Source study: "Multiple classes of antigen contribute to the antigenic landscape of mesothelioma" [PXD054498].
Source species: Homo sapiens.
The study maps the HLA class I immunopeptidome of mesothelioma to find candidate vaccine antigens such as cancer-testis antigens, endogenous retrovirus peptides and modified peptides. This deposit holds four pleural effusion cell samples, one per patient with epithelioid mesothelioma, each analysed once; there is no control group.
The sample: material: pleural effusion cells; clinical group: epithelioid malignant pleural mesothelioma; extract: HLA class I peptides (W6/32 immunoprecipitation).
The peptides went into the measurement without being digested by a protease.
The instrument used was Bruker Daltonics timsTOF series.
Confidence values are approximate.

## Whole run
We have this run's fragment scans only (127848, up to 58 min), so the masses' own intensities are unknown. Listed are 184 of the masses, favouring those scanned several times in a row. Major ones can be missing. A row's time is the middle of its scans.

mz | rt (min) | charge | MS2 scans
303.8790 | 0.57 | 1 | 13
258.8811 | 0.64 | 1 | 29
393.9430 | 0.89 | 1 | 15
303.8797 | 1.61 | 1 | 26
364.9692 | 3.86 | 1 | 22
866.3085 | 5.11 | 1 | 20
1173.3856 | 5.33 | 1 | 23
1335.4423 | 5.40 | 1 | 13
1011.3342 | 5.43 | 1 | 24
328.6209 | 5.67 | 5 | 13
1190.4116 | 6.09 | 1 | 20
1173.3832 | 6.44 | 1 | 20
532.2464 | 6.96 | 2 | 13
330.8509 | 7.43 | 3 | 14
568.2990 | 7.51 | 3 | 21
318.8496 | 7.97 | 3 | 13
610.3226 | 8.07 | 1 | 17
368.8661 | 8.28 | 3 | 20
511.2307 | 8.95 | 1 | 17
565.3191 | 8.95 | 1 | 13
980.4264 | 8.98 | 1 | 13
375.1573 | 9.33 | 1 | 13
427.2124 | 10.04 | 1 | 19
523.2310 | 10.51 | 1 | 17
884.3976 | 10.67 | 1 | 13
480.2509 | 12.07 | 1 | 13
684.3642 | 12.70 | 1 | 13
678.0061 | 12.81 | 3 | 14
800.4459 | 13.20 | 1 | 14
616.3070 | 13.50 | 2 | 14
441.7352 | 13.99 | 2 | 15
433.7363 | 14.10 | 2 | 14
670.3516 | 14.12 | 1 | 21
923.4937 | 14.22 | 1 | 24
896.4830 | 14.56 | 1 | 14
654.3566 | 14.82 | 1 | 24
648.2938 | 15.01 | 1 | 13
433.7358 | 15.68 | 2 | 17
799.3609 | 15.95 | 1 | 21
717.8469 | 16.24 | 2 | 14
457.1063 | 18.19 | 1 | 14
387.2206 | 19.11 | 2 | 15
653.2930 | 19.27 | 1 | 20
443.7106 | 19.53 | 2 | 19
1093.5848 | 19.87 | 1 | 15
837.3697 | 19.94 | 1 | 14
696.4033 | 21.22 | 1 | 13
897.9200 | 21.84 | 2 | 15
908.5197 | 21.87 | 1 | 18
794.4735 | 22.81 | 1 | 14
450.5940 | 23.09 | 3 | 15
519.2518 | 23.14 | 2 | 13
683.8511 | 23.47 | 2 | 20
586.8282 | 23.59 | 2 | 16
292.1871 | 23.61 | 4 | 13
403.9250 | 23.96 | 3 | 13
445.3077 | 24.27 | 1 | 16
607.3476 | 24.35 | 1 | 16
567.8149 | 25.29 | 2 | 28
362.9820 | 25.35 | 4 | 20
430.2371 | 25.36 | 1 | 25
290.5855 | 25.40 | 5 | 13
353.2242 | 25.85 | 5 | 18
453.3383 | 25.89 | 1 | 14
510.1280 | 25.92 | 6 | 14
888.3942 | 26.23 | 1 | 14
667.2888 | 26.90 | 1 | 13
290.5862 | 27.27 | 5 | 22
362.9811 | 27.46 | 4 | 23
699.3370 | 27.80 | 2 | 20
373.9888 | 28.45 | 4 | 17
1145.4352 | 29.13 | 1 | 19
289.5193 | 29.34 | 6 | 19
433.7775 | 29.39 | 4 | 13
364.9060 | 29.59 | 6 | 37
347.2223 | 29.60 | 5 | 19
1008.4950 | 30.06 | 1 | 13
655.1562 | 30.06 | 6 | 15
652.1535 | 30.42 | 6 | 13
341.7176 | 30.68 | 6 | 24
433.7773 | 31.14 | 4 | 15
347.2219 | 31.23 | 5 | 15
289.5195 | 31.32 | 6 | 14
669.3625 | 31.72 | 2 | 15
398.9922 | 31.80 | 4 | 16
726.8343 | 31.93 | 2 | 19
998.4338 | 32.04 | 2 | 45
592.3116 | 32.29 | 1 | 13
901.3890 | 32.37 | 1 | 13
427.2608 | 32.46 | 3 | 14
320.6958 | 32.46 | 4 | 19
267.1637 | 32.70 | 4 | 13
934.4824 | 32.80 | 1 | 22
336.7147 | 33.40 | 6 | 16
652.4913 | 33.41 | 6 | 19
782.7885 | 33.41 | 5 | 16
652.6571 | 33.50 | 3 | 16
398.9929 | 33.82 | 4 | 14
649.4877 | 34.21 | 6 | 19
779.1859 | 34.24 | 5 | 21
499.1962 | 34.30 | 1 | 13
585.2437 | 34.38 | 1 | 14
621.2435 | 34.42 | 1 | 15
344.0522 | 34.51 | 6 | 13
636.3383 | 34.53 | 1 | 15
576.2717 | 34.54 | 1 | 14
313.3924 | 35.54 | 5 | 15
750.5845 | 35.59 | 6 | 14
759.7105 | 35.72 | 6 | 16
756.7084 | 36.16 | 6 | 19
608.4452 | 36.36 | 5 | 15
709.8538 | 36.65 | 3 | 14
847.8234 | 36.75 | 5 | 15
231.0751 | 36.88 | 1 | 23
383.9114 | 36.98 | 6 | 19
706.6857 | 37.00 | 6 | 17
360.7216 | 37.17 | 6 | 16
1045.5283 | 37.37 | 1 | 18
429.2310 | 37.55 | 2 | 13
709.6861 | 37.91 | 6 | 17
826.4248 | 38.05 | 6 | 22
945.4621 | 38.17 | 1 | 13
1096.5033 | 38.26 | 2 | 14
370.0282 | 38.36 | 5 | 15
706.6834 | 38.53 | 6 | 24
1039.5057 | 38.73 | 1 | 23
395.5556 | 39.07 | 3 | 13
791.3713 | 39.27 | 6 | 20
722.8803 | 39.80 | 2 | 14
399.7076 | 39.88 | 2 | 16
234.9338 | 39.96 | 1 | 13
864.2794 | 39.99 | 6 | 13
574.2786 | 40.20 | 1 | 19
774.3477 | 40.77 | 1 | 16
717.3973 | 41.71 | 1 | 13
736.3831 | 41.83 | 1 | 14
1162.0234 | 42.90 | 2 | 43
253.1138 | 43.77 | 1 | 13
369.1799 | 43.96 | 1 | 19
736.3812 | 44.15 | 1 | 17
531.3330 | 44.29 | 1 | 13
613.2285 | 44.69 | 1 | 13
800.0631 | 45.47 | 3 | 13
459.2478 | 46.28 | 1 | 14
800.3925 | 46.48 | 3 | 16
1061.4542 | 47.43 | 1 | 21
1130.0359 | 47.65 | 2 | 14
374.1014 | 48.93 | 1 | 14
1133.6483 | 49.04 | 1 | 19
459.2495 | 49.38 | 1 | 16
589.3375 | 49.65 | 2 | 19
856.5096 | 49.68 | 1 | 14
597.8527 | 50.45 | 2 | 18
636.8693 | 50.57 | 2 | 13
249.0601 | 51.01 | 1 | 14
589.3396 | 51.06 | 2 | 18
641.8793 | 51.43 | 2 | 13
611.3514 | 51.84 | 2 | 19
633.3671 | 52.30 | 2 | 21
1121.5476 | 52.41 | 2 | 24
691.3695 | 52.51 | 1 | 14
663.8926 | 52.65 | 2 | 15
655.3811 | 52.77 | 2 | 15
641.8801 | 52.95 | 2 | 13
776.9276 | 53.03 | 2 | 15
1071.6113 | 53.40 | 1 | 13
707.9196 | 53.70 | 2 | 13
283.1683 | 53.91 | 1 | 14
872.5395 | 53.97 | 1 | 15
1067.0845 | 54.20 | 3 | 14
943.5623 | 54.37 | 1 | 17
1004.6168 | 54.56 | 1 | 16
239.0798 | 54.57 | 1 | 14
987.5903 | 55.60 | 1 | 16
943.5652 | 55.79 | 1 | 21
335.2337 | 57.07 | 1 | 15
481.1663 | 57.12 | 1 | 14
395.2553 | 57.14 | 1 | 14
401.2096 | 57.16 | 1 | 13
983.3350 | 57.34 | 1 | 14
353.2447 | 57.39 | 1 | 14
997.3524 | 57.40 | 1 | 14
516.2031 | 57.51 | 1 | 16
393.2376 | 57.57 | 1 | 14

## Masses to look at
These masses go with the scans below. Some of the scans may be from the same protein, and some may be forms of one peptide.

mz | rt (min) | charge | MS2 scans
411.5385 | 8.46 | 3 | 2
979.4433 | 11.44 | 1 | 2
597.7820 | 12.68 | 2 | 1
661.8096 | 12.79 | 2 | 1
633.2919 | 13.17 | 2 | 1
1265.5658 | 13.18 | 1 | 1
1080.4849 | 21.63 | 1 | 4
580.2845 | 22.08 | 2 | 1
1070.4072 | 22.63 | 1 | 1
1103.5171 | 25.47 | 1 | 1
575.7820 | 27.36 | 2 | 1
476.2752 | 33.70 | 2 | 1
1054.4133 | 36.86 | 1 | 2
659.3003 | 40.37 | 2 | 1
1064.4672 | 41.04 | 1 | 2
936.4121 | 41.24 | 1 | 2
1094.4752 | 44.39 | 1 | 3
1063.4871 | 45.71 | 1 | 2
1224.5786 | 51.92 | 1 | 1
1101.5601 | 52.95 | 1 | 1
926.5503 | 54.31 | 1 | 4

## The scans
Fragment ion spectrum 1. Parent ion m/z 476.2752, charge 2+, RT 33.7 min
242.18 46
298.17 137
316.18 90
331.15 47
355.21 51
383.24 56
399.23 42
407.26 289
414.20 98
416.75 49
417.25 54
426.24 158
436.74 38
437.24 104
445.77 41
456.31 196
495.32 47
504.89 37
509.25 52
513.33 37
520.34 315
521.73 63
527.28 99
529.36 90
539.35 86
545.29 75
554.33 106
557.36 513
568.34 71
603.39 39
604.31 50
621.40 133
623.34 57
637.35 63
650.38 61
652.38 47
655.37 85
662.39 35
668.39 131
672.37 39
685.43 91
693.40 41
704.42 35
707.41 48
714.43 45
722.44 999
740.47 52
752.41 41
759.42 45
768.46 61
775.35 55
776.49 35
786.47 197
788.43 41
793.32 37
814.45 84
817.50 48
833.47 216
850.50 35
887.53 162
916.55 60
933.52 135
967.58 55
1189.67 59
Peak annotations: 407.26 (y3 +KLF) | 520.34 (y4 +I) | 621.40 (y5 +T) | 722.44 (y6 +T) | 850.50 (y7 +Q) | 331.15 (b3 +TQT) | 545.29 (b5 +TI) | 786.47 (b7 +KL) | 603.39 (y5-H2O) | 704.42 (y6-H2O) | 833.47 (y7-NH3) | 416.75 (y7-H2O++) | 414.20 (b4-H2O) | 527.28 (b5-H2O) | 655.37 (b6-H2O) | 768.46 (b7-H2O) | 298.17 (int(TTI-H2O)) | 316.18 (int(TTI)) | 456.31 (int(TIKL))
Sequences that fit: {"TQTTIKLF": "99%"}
Source protein: Heterogeneous nuclear ribonucleoprotein K (HNRNPK, P61978)

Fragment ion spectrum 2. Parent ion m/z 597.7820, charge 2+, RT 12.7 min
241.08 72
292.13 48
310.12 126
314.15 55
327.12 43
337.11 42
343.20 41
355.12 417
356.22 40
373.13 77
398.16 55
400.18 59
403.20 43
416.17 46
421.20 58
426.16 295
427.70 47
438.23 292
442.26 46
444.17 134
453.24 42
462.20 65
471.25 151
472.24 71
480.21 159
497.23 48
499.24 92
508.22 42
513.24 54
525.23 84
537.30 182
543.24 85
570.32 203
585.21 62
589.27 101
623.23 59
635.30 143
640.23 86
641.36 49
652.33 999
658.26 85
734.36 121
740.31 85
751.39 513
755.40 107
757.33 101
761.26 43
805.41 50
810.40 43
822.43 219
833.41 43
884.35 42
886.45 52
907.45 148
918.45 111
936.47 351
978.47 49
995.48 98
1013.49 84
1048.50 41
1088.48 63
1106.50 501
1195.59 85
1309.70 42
Peak annotations: 438.23 (y3 +KQY) | 537.30 (y4 +V) | 652.33 (y5 +D) | 751.39 (y6 +V) | 822.43 (y7 +A) | 936.47 (y8 +N) | 373.13 (b3 +EEN) | 444.17 (b4 +A) | 543.24 (b5 +V) | 658.26 (b6 +D) | 757.33 (b7 +V) | 1013.49 (b9 +KQ) | 292.13 (y2-H2O) | 421.20 (y3-NH3) | 635.30 (y5-NH3) | 734.36 (y6-NH3) | 805.41 (y7-NH3) | 403.20 (y7-NH3++) | 918.45 (y8-H2O) | 1048.50 (y9-NH3) | 241.08 (b2-H2O) | 355.12 (b3-H2O) | 426.16 (b4-H2O) | 525.23 (b5-H2O) | 740.31 (b7-NH3) | 995.48 (b9-H2O) | 416.17 (a4) | 589.27 (prec-NH3++) | 343.20 (int(DVK)) | 356.22 (int(VKQ)) | 400.18 (int(NAVD)) | 442.26 (int(VDVK)) | 471.25 (int(DVKQ))
Sequences that fit: {"EENAVDVKQY": "99%"}
Source protein: Folliculin-interacting protein 1 (FNIP1, Q8TF40)

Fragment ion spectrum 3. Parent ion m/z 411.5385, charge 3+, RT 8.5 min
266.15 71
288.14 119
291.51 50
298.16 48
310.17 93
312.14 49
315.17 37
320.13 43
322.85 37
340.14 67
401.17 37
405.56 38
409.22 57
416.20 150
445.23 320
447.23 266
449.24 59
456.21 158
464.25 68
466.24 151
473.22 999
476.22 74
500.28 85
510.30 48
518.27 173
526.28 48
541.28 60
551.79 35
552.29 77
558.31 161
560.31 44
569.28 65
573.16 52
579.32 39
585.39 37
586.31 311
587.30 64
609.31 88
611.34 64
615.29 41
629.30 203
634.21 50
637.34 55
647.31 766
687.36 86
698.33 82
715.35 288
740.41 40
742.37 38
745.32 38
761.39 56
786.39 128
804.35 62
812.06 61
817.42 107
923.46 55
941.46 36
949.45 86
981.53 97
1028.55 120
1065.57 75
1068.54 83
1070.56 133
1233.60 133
Peak annotations: 310.17 (y2 +KY) | 447.23 (y3 +H) | 518.27 (y4 +A) | 647.31 (y5 +E) | 817.42 (y7 +GL) | 288.14 (b2 +RM) | 416.20 (b3 +Q) | 473.22 (b4 +G) | 586.31 (b5 +L) | 715.35 (b6 +E) | 786.39 (b7 +A) | 923.46 (b8 +H) | 526.28 (b9++ +K) | 629.30 (y5-H2O) | 742.37 (y6-H2O) | 456.21 (b4-NH3) | 569.28 (b5-NH3) | 698.33 (b6-NH3) | 445.23 (a4) | 558.31 (a5) | 687.36 (a6) | 466.24 (int(EAHK)) | 587.30 (b5 iso1)
Sequences that fit: {"RMQGLEAHKY": "99%"}
Source protein: Tricarboxylate transport protein, mitochondrial (SLC25A1, P53007)

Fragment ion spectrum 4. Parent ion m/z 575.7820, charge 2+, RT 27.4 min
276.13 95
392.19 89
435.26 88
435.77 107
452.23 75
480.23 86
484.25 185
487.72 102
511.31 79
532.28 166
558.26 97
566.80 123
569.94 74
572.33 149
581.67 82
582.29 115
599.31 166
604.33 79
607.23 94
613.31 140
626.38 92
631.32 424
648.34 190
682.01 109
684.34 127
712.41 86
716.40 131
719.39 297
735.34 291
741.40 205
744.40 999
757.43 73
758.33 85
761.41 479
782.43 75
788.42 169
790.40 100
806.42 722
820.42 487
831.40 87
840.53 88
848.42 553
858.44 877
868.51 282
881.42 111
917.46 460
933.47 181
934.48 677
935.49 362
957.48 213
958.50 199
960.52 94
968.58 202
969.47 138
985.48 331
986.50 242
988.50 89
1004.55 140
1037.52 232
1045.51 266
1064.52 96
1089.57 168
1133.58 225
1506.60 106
Peak annotations: 572.33 (y4) | 719.39 (y5 +F) | 806.42 (y6 +S) | 934.48 (y7 +Q) | 735.34 (b6) | 848.42 (b7 +I) | 985.48 (b8 +H) | 788.42 (y6-H2O) | 917.46 (y7-NH3) | 1045.51 (y8-H2O) | 831.40 (b7-NH3) | 820.42 (a7) | 957.48 (a8) | 935.49 (y7 iso1) | 958.50 (a8 iso1)
Sequences that fit: {"SEQSFRIHF": "99%"}
Source protein: Protein NLRC5 (NLRC5, Q86WI3)

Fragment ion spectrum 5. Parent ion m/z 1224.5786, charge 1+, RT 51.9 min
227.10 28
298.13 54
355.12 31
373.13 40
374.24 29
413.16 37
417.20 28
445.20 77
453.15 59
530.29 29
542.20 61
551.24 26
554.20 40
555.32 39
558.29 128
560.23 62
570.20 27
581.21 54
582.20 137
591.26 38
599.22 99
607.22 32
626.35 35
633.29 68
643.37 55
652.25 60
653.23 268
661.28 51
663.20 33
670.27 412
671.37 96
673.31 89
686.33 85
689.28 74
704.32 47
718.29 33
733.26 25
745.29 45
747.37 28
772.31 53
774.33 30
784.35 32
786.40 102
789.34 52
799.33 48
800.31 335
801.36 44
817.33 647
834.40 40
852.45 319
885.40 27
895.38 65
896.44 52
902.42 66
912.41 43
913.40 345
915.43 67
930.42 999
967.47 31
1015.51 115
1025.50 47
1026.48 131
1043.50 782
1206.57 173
Peak annotations: 555.32 (y4) | 626.35 (y5 +A) | 852.45 (y7 +PE) | 967.47 (y8 +D) | 373.13 (b3 +QED) | 599.22 (b5 +PE) | 670.27 (b6 +A) | 817.33 (b7 +F) | 930.42 (b8 +L) | 1043.50 (b9 +L) | 581.21 (b5-H2O) | 582.20 (b5-NH3) | 652.25 (b6-H2O) | 653.23 (b6-NH3) | 799.33 (b7-H2O) | 800.31 (b7-NH3) | 912.41 (b8-H2O) | 913.40 (b8-NH3) | 1025.50 (b9-H2O) | 1026.48 (b9-NH3) | 789.34 (a7) | 902.42 (a8) | 1015.51 (a9) | 1206.57 (prec-H2O) | 227.10 (int(PE)) | 374.24 (int(FLL)) | 413.16 (int(DPEA)) | 445.20 (int(PEAF)) | 558.29 (int(PEAFL)) | 671.37 (int(PEAFLL))
Sequences that fit: {"QEDPEAFLLY": "99%"}
Source protein: Ribosomal RNA-processing protein 8 (RRP8, O43159)

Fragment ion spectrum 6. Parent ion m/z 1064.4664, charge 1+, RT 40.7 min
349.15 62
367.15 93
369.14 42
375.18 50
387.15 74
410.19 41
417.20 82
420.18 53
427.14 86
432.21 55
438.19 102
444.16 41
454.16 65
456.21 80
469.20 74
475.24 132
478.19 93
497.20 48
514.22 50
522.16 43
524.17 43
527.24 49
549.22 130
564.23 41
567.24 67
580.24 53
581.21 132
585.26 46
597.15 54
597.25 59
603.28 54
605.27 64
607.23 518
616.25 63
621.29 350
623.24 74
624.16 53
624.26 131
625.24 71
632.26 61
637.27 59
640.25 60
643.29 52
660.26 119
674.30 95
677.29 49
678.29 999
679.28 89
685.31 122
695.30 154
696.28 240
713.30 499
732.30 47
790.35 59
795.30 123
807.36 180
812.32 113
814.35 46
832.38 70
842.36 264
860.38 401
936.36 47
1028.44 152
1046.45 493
Peak annotations: 621.29 (y5) | 807.36 (y7 +EG) | 387.15 (b3 +QEE) | 713.30 (b7) | 860.38 (b8 +F) | 603.28 (y5-H2O) | 427.14 (b4-NH3) | 624.26 (b6-H2O) | 625.24 (b6-NH3) | 695.30 (b7-H2O) | 696.28 (b7-NH3) | 842.36 (b8-H2O) | 685.31 (a7) | 832.38 (a8) | 1046.45 (prec-H2O)
Sequences that fit: {"QEEGPTAFW": "99%"}
Source protein: Mitochondrial thiamine pyrophosphate carrier (SLC25A19, Q9HC21)

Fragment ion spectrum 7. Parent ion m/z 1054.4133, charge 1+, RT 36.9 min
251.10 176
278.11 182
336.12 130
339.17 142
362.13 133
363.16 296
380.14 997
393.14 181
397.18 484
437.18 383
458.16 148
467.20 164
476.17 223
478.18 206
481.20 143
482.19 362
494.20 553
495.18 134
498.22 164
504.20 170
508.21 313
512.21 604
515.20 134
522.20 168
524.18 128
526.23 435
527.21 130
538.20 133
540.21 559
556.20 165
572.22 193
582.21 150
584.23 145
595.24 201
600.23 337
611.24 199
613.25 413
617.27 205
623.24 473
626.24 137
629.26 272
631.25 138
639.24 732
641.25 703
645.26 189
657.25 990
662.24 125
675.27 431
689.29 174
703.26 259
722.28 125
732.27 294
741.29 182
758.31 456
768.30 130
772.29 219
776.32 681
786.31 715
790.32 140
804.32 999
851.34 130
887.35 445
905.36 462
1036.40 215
Peak annotations: 251.10 (y2 +TM) | 512.21 (y5 +GGF) | 675.27 (y6 +Y) | 790.32 (y7 +D) | 380.14 (b3 +TYD) | 600.23 (b5 +YG) | 657.25 (b6 +G) | 804.32 (b7 +F) | 905.36 (b8 +T) | 437.18 (y4-H2O) | 494.20 (y5-H2O) | 772.29 (y7-H2O) | 582.21 (b5-H2O) | 639.24 (b6-H2O) | 786.31 (b7-H2O) | 887.35 (b8-H2O) | 629.26 (a6) | 776.32 (a7) | 1036.40 (prec-H2O) | 336.12 (int(DYG)) | 363.16 (int(GGFT)) | 393.14 (int(DYGG))
Sequences that fit: {"TYDYGGFTM": "99%"}
Source protein: Heterogeneous nuclear ribonucleoprotein K (HNRNPK, P61978)

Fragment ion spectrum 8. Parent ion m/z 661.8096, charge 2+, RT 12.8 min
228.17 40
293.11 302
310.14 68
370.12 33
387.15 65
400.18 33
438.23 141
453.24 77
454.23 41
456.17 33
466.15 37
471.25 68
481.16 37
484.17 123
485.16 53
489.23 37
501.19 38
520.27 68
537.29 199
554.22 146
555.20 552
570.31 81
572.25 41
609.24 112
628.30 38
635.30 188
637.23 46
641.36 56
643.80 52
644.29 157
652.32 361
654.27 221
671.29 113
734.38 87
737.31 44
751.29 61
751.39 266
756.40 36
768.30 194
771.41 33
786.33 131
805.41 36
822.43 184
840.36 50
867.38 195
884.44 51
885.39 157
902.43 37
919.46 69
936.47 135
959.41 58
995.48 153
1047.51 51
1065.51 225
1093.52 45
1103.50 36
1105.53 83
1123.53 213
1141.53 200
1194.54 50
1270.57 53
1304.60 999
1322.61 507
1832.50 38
Relative to scan 2, this peptide measures about 128.06 Da heavier. Recurring here: scan 2's y3, y4, y5, y6, y7 and y8. Shifted by that mass: that scan's b3 to 501.19 (b4 here), b5 to 671.29 (b6 here), b6 to 786.33 (b7 here), b7 to 885.39 (b8 here), b9 to 1141.53 (b10 here).
Peak annotations: 310.14 (y2 +QY) | 438.23 (y3 +K) | 537.29 (y4 +V) | 652.32 (y5 +D) | 751.39 (y6 +V) | 822.43 (y7 +A) | 936.47 (y8 +N) | 1065.51 (y9 +E) | 1194.54 (y10 +E) | 387.15 (b3 +QEE) | 501.19 (b4 +N) | 671.29 (b6 +AV) | 786.33 (b7 +D) | 885.39 (b8 +V) | 1141.53 (b10 +KQ) | 293.11 (y2-NH3) | 520.27 (y4-NH3) | 635.30 (y5-NH3) | 734.38 (y6-NH3) | 805.41 (y7-NH3) | 919.46 (y8-NH3) | 1047.51 (y9-H2O) | 370.12 (b3-NH3) | 484.17 (b4-NH3) | 554.22 (b5-H2O) | 555.20 (b5-NH3) | 654.27 (b6-NH3) | 768.30 (b7-H2O) | 867.38 (b8-H2O) | 995.48 (b9-H2O) | 1123.53 (b10-H2O) | 1322.61 (prec) | 228.17 (int(VK)) | 400.18 (int(NAVD)) | 471.25 (int(DVKQ))
Sequences that fit: {"QEENAVDVKQY": "99%"}
Source protein: Folliculin-interacting protein 1 (FNIP1, Q8TF40)

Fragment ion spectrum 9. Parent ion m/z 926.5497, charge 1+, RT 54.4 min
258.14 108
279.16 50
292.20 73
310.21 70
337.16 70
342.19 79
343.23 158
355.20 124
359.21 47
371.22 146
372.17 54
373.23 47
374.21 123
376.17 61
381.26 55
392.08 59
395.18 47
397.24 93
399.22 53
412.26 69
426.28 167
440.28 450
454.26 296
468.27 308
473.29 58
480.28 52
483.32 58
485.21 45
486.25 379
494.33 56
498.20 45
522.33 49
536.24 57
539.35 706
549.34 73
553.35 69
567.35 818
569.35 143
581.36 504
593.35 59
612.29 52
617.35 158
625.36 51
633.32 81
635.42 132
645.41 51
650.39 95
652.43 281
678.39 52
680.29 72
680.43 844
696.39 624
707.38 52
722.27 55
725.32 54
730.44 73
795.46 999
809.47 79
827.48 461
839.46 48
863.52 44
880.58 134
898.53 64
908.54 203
Peak annotations: 473.29 (y4) | 617.35 (y6 +SG) | 730.44 (y7 +I) | 827.48 (y8 +P) | 310.21 (b3 +VPI) | 397.24 (b4 +S) | 454.26 (b5 +G) | 567.35 (b6 +L) | 680.43 (b7 +L) | 795.46 (b8 +D) | 342.19 (y3-H2O) | 809.47 (y8-H2O) | 549.34 (b6-H2O) | 539.35 (a6) | 652.43 (a7) | 908.54 (prec-H2O) | 258.14 (int(ISG)) | 355.20 (int(PISG)) | 399.22 (int(GLLD)) | 468.27 (int(PISGL)) | 581.36 (int(PISGLL))
Sequences that fit: {"VPISGLLDL": "99%"}
Source protein: Protein NLRC5 (NLRC5, Q86WI3)

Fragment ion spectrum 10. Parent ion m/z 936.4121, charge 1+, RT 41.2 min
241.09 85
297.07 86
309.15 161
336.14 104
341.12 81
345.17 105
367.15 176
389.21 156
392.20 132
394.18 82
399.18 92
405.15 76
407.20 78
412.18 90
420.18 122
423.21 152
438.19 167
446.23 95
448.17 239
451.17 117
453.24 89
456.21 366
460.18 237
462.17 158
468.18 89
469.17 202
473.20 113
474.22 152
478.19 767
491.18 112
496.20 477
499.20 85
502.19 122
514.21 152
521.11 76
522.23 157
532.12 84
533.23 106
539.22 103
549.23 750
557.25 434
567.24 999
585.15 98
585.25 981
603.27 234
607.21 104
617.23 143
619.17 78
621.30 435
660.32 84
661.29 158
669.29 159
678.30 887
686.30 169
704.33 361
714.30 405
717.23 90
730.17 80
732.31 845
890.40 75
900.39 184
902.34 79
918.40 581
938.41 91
Against scan 6, the neutral mass is about 128.05 Da lighter. The peaks in common include that scan's y5. Moved by the same mass: that scan's b7 to 585.25 (b6 here), b8 to 732.31 (b7 here).
Peak annotations: 423.21 (y3 +AFW) | 621.30 (y5 +PT) | 678.30 (y6 +G) | 514.21 (b5) | 585.25 (b6 +A) | 732.31 (b7 +F) | 603.27 (y5-H2O) | 660.32 (y6-H2O) | 496.20 (b5-H2O) | 567.24 (b6-H2O) | 714.30 (b7-H2O) | 557.25 (a6) | 704.33 (a7) | 918.40 (prec-H2O)
Sequences that fit: {"EEGPTAFW": "99%"}
Source protein: Mitochondrial thiamine pyrophosphate carrier (SLC25A19, Q9HC21)

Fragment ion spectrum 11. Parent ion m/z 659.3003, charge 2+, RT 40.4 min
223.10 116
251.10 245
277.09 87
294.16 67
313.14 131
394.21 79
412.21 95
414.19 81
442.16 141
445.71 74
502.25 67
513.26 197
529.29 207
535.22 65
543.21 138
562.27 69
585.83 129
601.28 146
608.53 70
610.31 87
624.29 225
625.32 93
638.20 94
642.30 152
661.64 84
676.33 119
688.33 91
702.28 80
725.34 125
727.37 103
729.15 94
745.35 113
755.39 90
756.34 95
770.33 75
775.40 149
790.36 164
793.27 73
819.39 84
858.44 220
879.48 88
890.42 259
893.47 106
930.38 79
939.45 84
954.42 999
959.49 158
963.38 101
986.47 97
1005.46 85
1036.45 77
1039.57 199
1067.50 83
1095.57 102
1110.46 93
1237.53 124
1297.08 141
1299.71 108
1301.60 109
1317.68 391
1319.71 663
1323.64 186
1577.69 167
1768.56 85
Peak annotations: 442.16 (y3 +EM(+15.99)F) | 543.21 (y4 +T) | 770.33 (y6 +QV) | 954.42 (y8 +PS) | 1067.50 (y9 +L) | 251.10 (b2 +SY) | 676.33 (b6) | 775.40 (b7 +V) | 1005.46 (b9 +TE) | 890.42 (y8-CH4SO) | 858.44 (b8-H2O) | 223.10 (a2) | 412.21 (int(PSQV)) | 513.26 (int(PSQVT)) | 642.30 (int(PSQVTE))
Sequences that fit: {"SYLPSQVTEM(+15.99)F": "99%"}
Source protein: WD repeat domain phosphoinositide-interacting protein 2 (WIPI2, Q9Y4P8)

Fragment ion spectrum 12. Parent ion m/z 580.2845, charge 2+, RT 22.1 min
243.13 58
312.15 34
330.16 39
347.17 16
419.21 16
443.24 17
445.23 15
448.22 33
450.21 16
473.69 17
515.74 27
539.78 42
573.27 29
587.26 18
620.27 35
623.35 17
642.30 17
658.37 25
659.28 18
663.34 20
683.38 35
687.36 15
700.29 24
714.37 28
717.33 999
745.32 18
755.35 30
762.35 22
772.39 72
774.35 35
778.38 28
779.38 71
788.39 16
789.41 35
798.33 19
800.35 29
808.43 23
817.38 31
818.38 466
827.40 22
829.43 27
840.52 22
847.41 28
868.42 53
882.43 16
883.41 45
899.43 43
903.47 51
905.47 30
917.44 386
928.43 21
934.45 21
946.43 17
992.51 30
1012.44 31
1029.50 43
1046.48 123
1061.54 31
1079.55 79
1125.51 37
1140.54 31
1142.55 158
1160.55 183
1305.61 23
Peak annotations: 448.22 (y3 +RSW) | 620.27 (y5 +GD) | 717.33 (y6 +P) | 818.38 (y7 +T) | 917.44 (y8 +V) | 1046.48 (y9 +E) | 243.13 (b2 +IE) | 443.24 (b4 +VT) | 868.42 (b8) | 700.29 (y6-NH3) | 800.35 (y7-H2O) | 899.43 (y8-H2O) | 450.21 (y8-H2O++) | 312.15 (int(EVT-H2O)) | 330.16 (int(EVT))
Sequences that fit: {"IEVTPGDRSW": "99%"}
Source protein: Hematopoietic SH2 domain-containing protein (HSH2D, Q96JZ2)

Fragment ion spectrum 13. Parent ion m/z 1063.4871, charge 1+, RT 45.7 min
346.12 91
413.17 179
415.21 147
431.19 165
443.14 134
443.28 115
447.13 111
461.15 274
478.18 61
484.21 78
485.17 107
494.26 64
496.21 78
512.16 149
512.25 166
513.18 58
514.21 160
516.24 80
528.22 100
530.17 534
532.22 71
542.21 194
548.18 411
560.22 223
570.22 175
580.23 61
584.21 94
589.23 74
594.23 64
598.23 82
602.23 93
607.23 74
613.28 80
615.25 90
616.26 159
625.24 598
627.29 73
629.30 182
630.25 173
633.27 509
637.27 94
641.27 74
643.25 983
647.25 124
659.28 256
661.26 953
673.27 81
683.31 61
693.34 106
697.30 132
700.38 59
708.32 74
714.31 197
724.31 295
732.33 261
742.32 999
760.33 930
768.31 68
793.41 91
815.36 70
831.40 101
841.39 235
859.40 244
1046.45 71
Peak annotations: 346.12 (b3 +TED) | 461.15 (b4 +D) | 548.18 (b5 +S) | 661.26 (b6 +L) | 760.33 (b7 +V) | 859.40 (b8 +V) | 443.14 (b4-H2O) | 643.25 (b6-H2O) | 742.32 (b7-H2O) | 841.39 (b8-H2O) | 633.27 (a6) | 732.33 (a7) | 831.40 (a8) | 447.13 (int(EDDS))
Sequences that fit: {"TEDDSLVVW": "99%"}
Source protein: Serine/threonine-protein kinase Nek9 (NEK9, Q8TD19)

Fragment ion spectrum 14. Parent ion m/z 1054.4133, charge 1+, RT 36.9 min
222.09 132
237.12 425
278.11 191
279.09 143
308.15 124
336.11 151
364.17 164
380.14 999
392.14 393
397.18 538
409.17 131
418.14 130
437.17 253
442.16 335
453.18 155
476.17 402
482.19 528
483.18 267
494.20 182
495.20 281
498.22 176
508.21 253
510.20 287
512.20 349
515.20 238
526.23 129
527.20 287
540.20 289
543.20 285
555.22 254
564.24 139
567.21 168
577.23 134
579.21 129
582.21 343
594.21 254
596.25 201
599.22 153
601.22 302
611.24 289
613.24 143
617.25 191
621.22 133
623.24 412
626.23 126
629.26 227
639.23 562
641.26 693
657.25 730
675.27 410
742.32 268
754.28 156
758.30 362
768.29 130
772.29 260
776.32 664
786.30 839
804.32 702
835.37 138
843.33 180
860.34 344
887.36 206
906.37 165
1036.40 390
The same precursor as scan 7 and at about the same time. Shared peaks include scan 7's b3, b6, b7, y5 and y6.
Peak annotations: 512.20 (y5) | 675.27 (y6 +Y) | 380.14 (b3 +TYD) | 543.20 (b4 +Y) | 657.25 (b6 +GG) | 804.32 (b7 +F) | 494.20 (y5-H2O) | 772.29 (y7-H2O) | 582.21 (b5-H2O) | 639.23 (b6-H2O) | 786.30 (b7-H2O) | 887.36 (b8-H2O) | 237.12 (a2) | 515.20 (a4) | 629.26 (a6) | 776.32 (a7) | 1036.40 (prec-H2O) | 278.11 (int(YGG)) | 336.11 (int(DYG)) | 442.16 (int(YDY))
Sequences that fit: {"TYDYGGFTM": "99%"}
Source protein: Heterogeneous nuclear ribonucleoprotein K (HNRNPK, P61978)

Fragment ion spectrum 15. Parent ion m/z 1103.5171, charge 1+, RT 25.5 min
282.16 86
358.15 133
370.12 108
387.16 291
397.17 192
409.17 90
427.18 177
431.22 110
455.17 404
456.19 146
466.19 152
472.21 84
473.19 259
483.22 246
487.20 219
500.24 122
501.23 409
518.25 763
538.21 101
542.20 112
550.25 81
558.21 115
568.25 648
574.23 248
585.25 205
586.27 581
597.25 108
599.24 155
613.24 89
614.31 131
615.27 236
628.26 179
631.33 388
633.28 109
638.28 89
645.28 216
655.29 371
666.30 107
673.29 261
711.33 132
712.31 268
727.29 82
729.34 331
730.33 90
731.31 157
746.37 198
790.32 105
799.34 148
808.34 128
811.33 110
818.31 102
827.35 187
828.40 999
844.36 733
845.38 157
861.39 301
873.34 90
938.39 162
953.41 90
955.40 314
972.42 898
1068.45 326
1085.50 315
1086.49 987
Peak annotations: 431.22 (y4) | 518.25 (y5 +S) | 631.33 (y6 +L) | 746.37 (y7 +D) | 358.15 (b3 +EEV) | 473.19 (b4 +D) | 586.27 (b5 +L) | 673.29 (b6 +S) | 730.33 (b7 +G) | 844.36 (b8 +N) | 972.42 (b9 +Q) | 500.24 (y5-H2O) | 501.23 (y5-NH3) | 614.31 (y6-NH3) | 729.34 (y7-NH3) | 828.40 (y8-NH3) | 568.25 (b5-H2O) | 655.29 (b6-H2O) | 712.31 (b7-H2O) | 827.35 (b8-NH3) | 955.40 (b9-NH3) | 1085.50 (prec-H2O) | 1086.49 (prec-NH3) | 387.16 (int(SGNQ))
Sequences that fit: {"EEVDLSGNQL": "99%"}
Source protein: Protein NLRC5 (NLRC5, Q86WI3)

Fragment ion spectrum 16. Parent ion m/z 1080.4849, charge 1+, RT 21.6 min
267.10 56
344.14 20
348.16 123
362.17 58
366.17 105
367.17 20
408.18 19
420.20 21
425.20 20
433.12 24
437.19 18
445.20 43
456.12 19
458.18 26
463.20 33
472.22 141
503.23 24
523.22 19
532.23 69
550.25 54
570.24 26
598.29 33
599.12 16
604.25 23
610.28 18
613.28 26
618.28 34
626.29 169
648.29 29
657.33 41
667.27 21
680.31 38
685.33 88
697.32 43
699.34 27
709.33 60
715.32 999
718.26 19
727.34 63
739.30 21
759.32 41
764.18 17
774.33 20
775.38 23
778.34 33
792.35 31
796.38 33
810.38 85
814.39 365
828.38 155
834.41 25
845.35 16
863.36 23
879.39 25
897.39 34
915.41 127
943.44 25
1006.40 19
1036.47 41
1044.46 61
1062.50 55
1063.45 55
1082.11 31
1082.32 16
Peak annotations: 618.28 (y5) | 715.32 (y6 +P) | 814.39 (y7 +V) | 943.44 (y8 +E) | 366.17 (b3 +HEV) | 626.29 (b5 +PY) | 727.34 (b6 +T) | 828.38 (b7 +T) | 915.41 (b8 +S) | 437.19 (y4-H2O) | 697.32 (y6-H2O) | 796.38 (y7-H2O) | 709.33 (b6-H2O) | 810.38 (b7-H2O) | 897.39 (b8-H2O) | 598.29 (a5) | 699.34 (a6) | 1063.45 (prec-NH3) | 362.17 (int(PYT)) | 550.25 (int(PYTTS)) | 367.17 (b3 iso1)
Sequences that fit: {"HEVPYTTSF": "99%"}
Source protein: Serine/threonine-protein kinase Nek9 (NEK9, Q8TD19)

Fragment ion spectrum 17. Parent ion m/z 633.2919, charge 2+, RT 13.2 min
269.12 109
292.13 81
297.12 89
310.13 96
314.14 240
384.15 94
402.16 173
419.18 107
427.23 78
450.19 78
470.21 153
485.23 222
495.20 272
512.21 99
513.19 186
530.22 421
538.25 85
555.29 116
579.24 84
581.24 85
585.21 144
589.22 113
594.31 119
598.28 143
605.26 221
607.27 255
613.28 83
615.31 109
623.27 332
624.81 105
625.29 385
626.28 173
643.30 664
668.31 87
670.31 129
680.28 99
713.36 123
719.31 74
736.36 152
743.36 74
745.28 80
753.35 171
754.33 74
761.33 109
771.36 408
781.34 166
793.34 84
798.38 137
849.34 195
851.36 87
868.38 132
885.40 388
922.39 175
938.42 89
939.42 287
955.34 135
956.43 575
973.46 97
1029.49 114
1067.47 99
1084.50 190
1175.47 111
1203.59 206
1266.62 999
Peak annotations: 310.13 (y2 +QY) | 623.27 (y5 +QNA) | 736.36 (y6 +I) | 402.16 (b4) | 530.22 (b5 +Q) | 643.30 (b6 +I) | 771.36 (b7 +Q) | 885.40 (b8 +N) | 956.43 (b9 +A) | 1084.50 (b10 +Q) | 292.13 (y2-H2O) | 269.12 (b3-H2O) | 512.21 (b5-H2O) | 513.19 (b5-NH3) | 625.29 (b6-H2O) | 626.28 (b6-NH3) | 753.35 (b7-H2O) | 754.33 (b7-NH3) | 868.38 (b8-NH3) | 938.42 (b9-H2O) | 939.42 (b9-NH3) | 1067.47 (b10-NH3) | 615.31 (a6) | 743.36 (a7) | 314.14 (int(QNA)) | 427.23 (int(IQNA)) | 485.23 (int(QDQI))
Sequences that fit: {"GTQDQIQNAQY": "99%"}
Source protein: Heterogeneous nuclear ribonucleoprotein K (HNRNPK, P61978)

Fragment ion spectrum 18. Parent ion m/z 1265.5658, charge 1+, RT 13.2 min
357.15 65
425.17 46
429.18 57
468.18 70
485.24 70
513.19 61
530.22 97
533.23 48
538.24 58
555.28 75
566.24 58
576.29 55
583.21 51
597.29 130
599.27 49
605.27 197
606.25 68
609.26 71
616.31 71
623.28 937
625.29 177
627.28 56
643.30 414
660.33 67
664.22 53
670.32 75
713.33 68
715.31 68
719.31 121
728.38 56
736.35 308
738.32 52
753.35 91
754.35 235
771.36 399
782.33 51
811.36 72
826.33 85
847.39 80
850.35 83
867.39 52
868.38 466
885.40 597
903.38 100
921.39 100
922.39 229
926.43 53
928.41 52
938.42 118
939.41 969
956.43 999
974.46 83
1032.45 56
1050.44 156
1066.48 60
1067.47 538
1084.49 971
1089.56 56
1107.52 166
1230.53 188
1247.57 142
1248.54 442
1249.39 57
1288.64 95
Same neutral mass as scan 17, at another charge and at about the same time. Shared peaks include scan 17's b5, b6, b7, b8, b9, b10, y5 and y6.
Peak annotations: 623.28 (y5) | 736.35 (y6 +I) | 1107.52 (y9 +QDQ) | 530.22 (b5) | 643.30 (b6 +I) | 771.36 (b7 +Q) | 885.40 (b8 +N) | 956.43 (b9 +A) | 1084.49 (b10 +Q) | 606.25 (y5-NH3) | 847.39 (y7-NH3) | 513.19 (b5-NH3) | 625.29 (b6-H2O) | 753.35 (b7-H2O) | 754.35 (b7-NH3) | 867.39 (b8-H2O) | 868.38 (b8-NH3) | 938.42 (b9-H2O) | 939.41 (b9-NH3) | 1066.48 (b10-H2O) | 1067.47 (b10-NH3) | 1247.57 (prec-H2O) | 1248.54 (prec-NH3) | 485.24 (int(QDQI))
Sequences that fit: {"GTQDQIQNAQY": "99%"}
Source protein: Heterogeneous nuclear ribonucleoprotein K (HNRNPK, P61978)

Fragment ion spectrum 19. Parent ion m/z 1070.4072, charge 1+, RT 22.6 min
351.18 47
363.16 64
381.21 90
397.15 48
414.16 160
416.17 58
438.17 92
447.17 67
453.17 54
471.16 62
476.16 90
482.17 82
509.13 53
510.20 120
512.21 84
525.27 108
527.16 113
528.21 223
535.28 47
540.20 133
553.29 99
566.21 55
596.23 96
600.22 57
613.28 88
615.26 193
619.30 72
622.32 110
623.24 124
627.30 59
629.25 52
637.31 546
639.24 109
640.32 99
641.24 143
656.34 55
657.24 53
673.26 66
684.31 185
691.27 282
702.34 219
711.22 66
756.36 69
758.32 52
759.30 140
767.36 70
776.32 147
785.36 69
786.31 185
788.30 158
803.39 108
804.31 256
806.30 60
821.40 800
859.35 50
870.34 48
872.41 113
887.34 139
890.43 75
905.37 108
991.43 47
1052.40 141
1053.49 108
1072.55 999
Against scan 7, this peptide measures about 15.99 Da heavier. The peaks in common include scan 7's b5, b6, b7 and b8. Moved by the same mass: that scan's y5 to 528.21, y6 to 691.27, y7 to 806.30.
Peak annotations: 414.16 (y3 +FTM(+15.99)) | 528.21 (y5 +GG) | 691.27 (y6 +Y) | 806.30 (y7 +D) | 600.22 (b5) | 657.24 (b6 +G) | 804.31 (b7 +F) | 905.37 (b8 +T) | 453.17 (y4-H2O) | 510.20 (y5-H2O) | 673.26 (y6-H2O) | 788.30 (y7-H2O) | 639.24 (b6-H2O) | 786.31 (b7-H2O) | 887.34 (b8-H2O) | 629.25 (a6) | 776.32 (a7) | 1052.40 (prec-H2O) | 363.16 (int(GGFT))
Sequences that fit: {"TYDYGGFTM(+15.99)": "99%"}
Source protein: Heterogeneous nuclear ribonucleoprotein K (HNRNPK, P61978)

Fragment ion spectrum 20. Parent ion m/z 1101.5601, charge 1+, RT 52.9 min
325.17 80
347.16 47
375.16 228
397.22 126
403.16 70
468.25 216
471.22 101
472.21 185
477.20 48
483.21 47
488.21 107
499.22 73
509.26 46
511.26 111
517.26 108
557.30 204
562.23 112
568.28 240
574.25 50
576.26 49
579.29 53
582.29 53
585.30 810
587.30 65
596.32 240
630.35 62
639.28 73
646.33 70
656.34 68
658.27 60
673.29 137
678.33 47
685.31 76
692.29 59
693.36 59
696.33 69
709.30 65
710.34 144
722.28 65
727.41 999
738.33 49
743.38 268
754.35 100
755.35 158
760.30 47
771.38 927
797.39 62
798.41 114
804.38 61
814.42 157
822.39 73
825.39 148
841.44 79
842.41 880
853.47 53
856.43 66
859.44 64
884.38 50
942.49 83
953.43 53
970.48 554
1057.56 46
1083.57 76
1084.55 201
Peak annotations: 517.26 (y4) | 630.35 (y5 +L) | 727.41 (y6 +P) | 841.44 (y7 +N) | 375.16 (b3 +PYN) | 472.21 (b4 +P) | 585.30 (b5 +L) | 771.38 (b6 +W) | 842.41 (b7 +A) | 970.48 (b8 +Q) | 568.28 (b5-NH3) | 754.35 (b6-NH3) | 825.39 (b7-NH3) | 953.43 (b8-NH3) | 557.30 (a5) | 743.38 (a6) | 814.42 (a7) | 1083.57 (prec-H2O) | 1084.55 (prec-NH3) | 397.22 (int(PLW)) | 468.25 (int(PLWA)) | 511.26 (int(NPLW)) | 596.32 (int(PLWAQ))
Sequences that fit: {"PYNPLWAQL": "99%"}
Source protein: Folliculin-interacting protein 1 (FNIP1, Q8TF40) (or a close relative)

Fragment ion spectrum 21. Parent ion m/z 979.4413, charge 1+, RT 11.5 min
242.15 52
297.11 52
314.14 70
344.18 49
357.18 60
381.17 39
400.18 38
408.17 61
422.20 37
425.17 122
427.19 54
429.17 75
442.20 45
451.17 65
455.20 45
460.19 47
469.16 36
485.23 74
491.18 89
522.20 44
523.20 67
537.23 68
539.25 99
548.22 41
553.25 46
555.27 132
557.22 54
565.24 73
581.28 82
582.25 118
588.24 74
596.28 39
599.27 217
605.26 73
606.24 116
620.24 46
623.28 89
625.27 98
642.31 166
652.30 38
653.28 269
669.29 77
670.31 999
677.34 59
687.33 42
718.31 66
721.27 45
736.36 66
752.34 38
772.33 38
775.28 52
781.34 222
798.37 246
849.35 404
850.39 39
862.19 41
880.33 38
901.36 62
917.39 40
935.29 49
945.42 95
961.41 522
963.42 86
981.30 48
Compared with scan 18, the neutral mass is about 286.12 Da lighter. Shared peaks include that scan's y5 and y6. Shifted by that mass: that scan's b6 to 357.18 (b3 here), b7 to 485.23 (b4 here), b8 to 599.27 (b5 here), b9 to 670.31 (b6 here), b10 to 798.37 (b7 here).
Peak annotations: 381.17 (y3 +AQY) | 623.28 (y5 +QN) | 736.36 (y6 +I) | 357.18 (b3 +DQI) | 485.23 (b4 +Q) | 599.27 (b5 +N) | 670.31 (b6 +A) | 798.37 (b7 +Q) | 606.24 (y5-NH3) | 582.25 (b5-NH3) | 652.30 (b6-H2O) | 653.28 (b6-NH3) | 781.34 (b7-NH3) | 642.31 (a6) | 961.41 (prec-H2O) | 242.15 (int(QI)) | 314.14 (int(QNA)) | 442.20 (int(QNAQ))
Sequences that fit: {"DQIQNAQY": "99%"}
Source protein: Heterogeneous nuclear ribonucleoprotein K (HNRNPK, P61978)

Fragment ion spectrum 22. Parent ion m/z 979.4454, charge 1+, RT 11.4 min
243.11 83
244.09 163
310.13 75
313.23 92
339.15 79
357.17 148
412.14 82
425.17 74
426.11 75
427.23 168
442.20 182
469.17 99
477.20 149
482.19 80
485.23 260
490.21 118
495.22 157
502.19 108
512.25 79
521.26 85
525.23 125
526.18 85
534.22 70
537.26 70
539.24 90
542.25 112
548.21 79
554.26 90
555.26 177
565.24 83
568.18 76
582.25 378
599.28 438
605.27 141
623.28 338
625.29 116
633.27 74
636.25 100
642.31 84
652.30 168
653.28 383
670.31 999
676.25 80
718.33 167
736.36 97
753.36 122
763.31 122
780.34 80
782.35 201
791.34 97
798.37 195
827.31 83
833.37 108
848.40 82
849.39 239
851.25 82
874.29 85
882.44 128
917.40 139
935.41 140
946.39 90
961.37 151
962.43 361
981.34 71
The same precursor as scan 21 and at about the same time. Shared peaks include that scan's b3, b4, b5, b6, b7, y5 and y6.
Peak annotations: 310.13 (y2 +QY) | 495.22 (y4 +NA) | 623.28 (y5 +Q) | 736.36 (y6 +I) | 244.09 (b2 +DQ) | 357.17 (b3 +I) | 485.23 (b4 +Q) | 599.28 (b5 +N) | 670.31 (b6 +A) | 798.37 (b7 +Q) | 477.20 (y4-H2O) | 582.25 (b5-NH3) | 652.30 (b6-H2O) | 653.28 (b6-NH3) | 780.34 (b7-H2O) | 642.31 (a6) | 962.43 (prec-NH3) | 243.11 (int(QN)) | 427.23 (int(IQNA)) | 442.20 (int(QNAQ))
Sequences that fit: {"DQIQNAQY": "99%"}
Source protein: Heterogeneous nuclear ribonucleoprotein K (HNRNPK, P61978)

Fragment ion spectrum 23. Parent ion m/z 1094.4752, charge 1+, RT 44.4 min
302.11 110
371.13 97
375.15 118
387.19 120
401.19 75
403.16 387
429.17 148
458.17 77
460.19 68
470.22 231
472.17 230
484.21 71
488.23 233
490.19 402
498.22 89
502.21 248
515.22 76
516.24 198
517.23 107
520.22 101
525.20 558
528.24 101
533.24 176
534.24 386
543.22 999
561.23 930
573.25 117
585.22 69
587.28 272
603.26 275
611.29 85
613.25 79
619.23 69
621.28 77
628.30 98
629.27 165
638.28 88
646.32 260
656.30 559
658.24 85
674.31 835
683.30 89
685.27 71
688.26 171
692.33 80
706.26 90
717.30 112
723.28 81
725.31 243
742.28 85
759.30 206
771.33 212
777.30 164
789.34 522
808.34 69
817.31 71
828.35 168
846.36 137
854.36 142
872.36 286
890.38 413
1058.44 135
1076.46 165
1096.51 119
Peak annotations: 692.33 (y6) | 403.16 (b3 +TWD) | 490.19 (b4 +S) | 561.23 (b5 +A) | 674.31 (b6 +I) | 789.34 (b7 +D) | 890.38 (b8 +T) | 516.24 (y4-H2O) | 587.28 (y5-H2O) | 472.17 (b4-H2O) | 543.22 (b5-H2O) | 656.30 (b6-H2O) | 771.33 (b7-H2O) | 872.36 (b8-H2O) | 533.24 (a5) | 646.32 (a6) | 1076.46 (prec-H2O) | 302.11 (int(WD)) | 387.19 (int(DSAI)) | 401.19 (int(AIDT))
Sequences that fit: {"TWDSAIDTW": "99%"}
Source protein: Heterogeneous nuclear ribonucleoprotein K (HNRNPK, P61978)

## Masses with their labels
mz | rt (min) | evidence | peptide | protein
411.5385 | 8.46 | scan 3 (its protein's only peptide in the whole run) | RMQGLEAHKY | SLC25A1 (rests on one peptide)
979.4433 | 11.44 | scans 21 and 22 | DQIQNAQY | HNRNPK
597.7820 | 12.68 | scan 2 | EENAVDVKQY | FNIP1
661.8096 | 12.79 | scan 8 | QEENAVDVKQY | FNIP1
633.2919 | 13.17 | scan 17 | GTQDQIQNAQY | HNRNPK
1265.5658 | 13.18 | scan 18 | GTQDQIQNAQY | HNRNPK
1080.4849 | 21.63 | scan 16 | HEVPYTTSF | NEK9
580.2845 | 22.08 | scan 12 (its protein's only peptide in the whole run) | IEVTPGDRSW | HSH2D (rests on one peptide)
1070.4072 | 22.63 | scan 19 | TYDYGGFTM(+15.99) | HNRNPK
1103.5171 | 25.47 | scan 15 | EEVDLSGNQL | NLRC5
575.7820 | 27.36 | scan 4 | SEQSFRIHF | NLRC5
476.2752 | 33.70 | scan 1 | TQTTIKLF | HNRNPK
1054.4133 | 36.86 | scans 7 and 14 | TYDYGGFTM | HNRNPK
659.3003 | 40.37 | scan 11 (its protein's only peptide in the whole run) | SYLPSQVTEM(+15.99)F | WIPI2 (rests on one peptide)
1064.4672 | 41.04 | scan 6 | QEEGPTAFW | SLC25A19
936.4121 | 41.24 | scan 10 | EEGPTAFW | SLC25A19
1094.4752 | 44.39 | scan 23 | TWDSAIDTW | HNRNPK
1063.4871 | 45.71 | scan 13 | TEDDSLVVW | NEK9
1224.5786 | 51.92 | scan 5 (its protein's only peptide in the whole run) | QEDPEAFLLY | RRP8 (rests on one peptide)
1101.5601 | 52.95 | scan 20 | PYNPLWAQL | FNIP1 (or a close relative)
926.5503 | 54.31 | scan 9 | VPISGLLDL | NLRC5

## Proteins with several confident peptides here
- Scans 1, 7, 14, 17, 18, 19, 21, 22 and 23: 5 peptides of Heterogeneous nuclear ribonucleoprotein K (HNRNPK, P61978). These scans cover residues 174-181, 233-241, 344-352 and 439-449 of its 463 residues.
- Scans 2, 8 and 20: 3 peptides of Folliculin-interacting protein 1 (FNIP1, Q8TF40). These scans cover residues 498-506 and 656-666 of its 1166 residues. 1 of the peptides could also come from a close relative.
- Scans 4, 9 and 15: 3 peptides of Protein NLRC5 (NLRC5, Q86WI3). These scans cover residues 873-882, 1270-1278 and 1310-1318 of its 1866 residues.
- Scans 6 and 10: 2 peptides of Mitochondrial thiamine pyrophosphate carrier (SLC25A19, Q9HC21). These scans cover residues 71-79 of its 320 residues.
- Scans 13 and 16: 2 peptides of Serine/threonine-protein kinase Nek9 (NEK9, Q8TD19). These scans cover residues 72-80 and 580-588 of its 979 residues.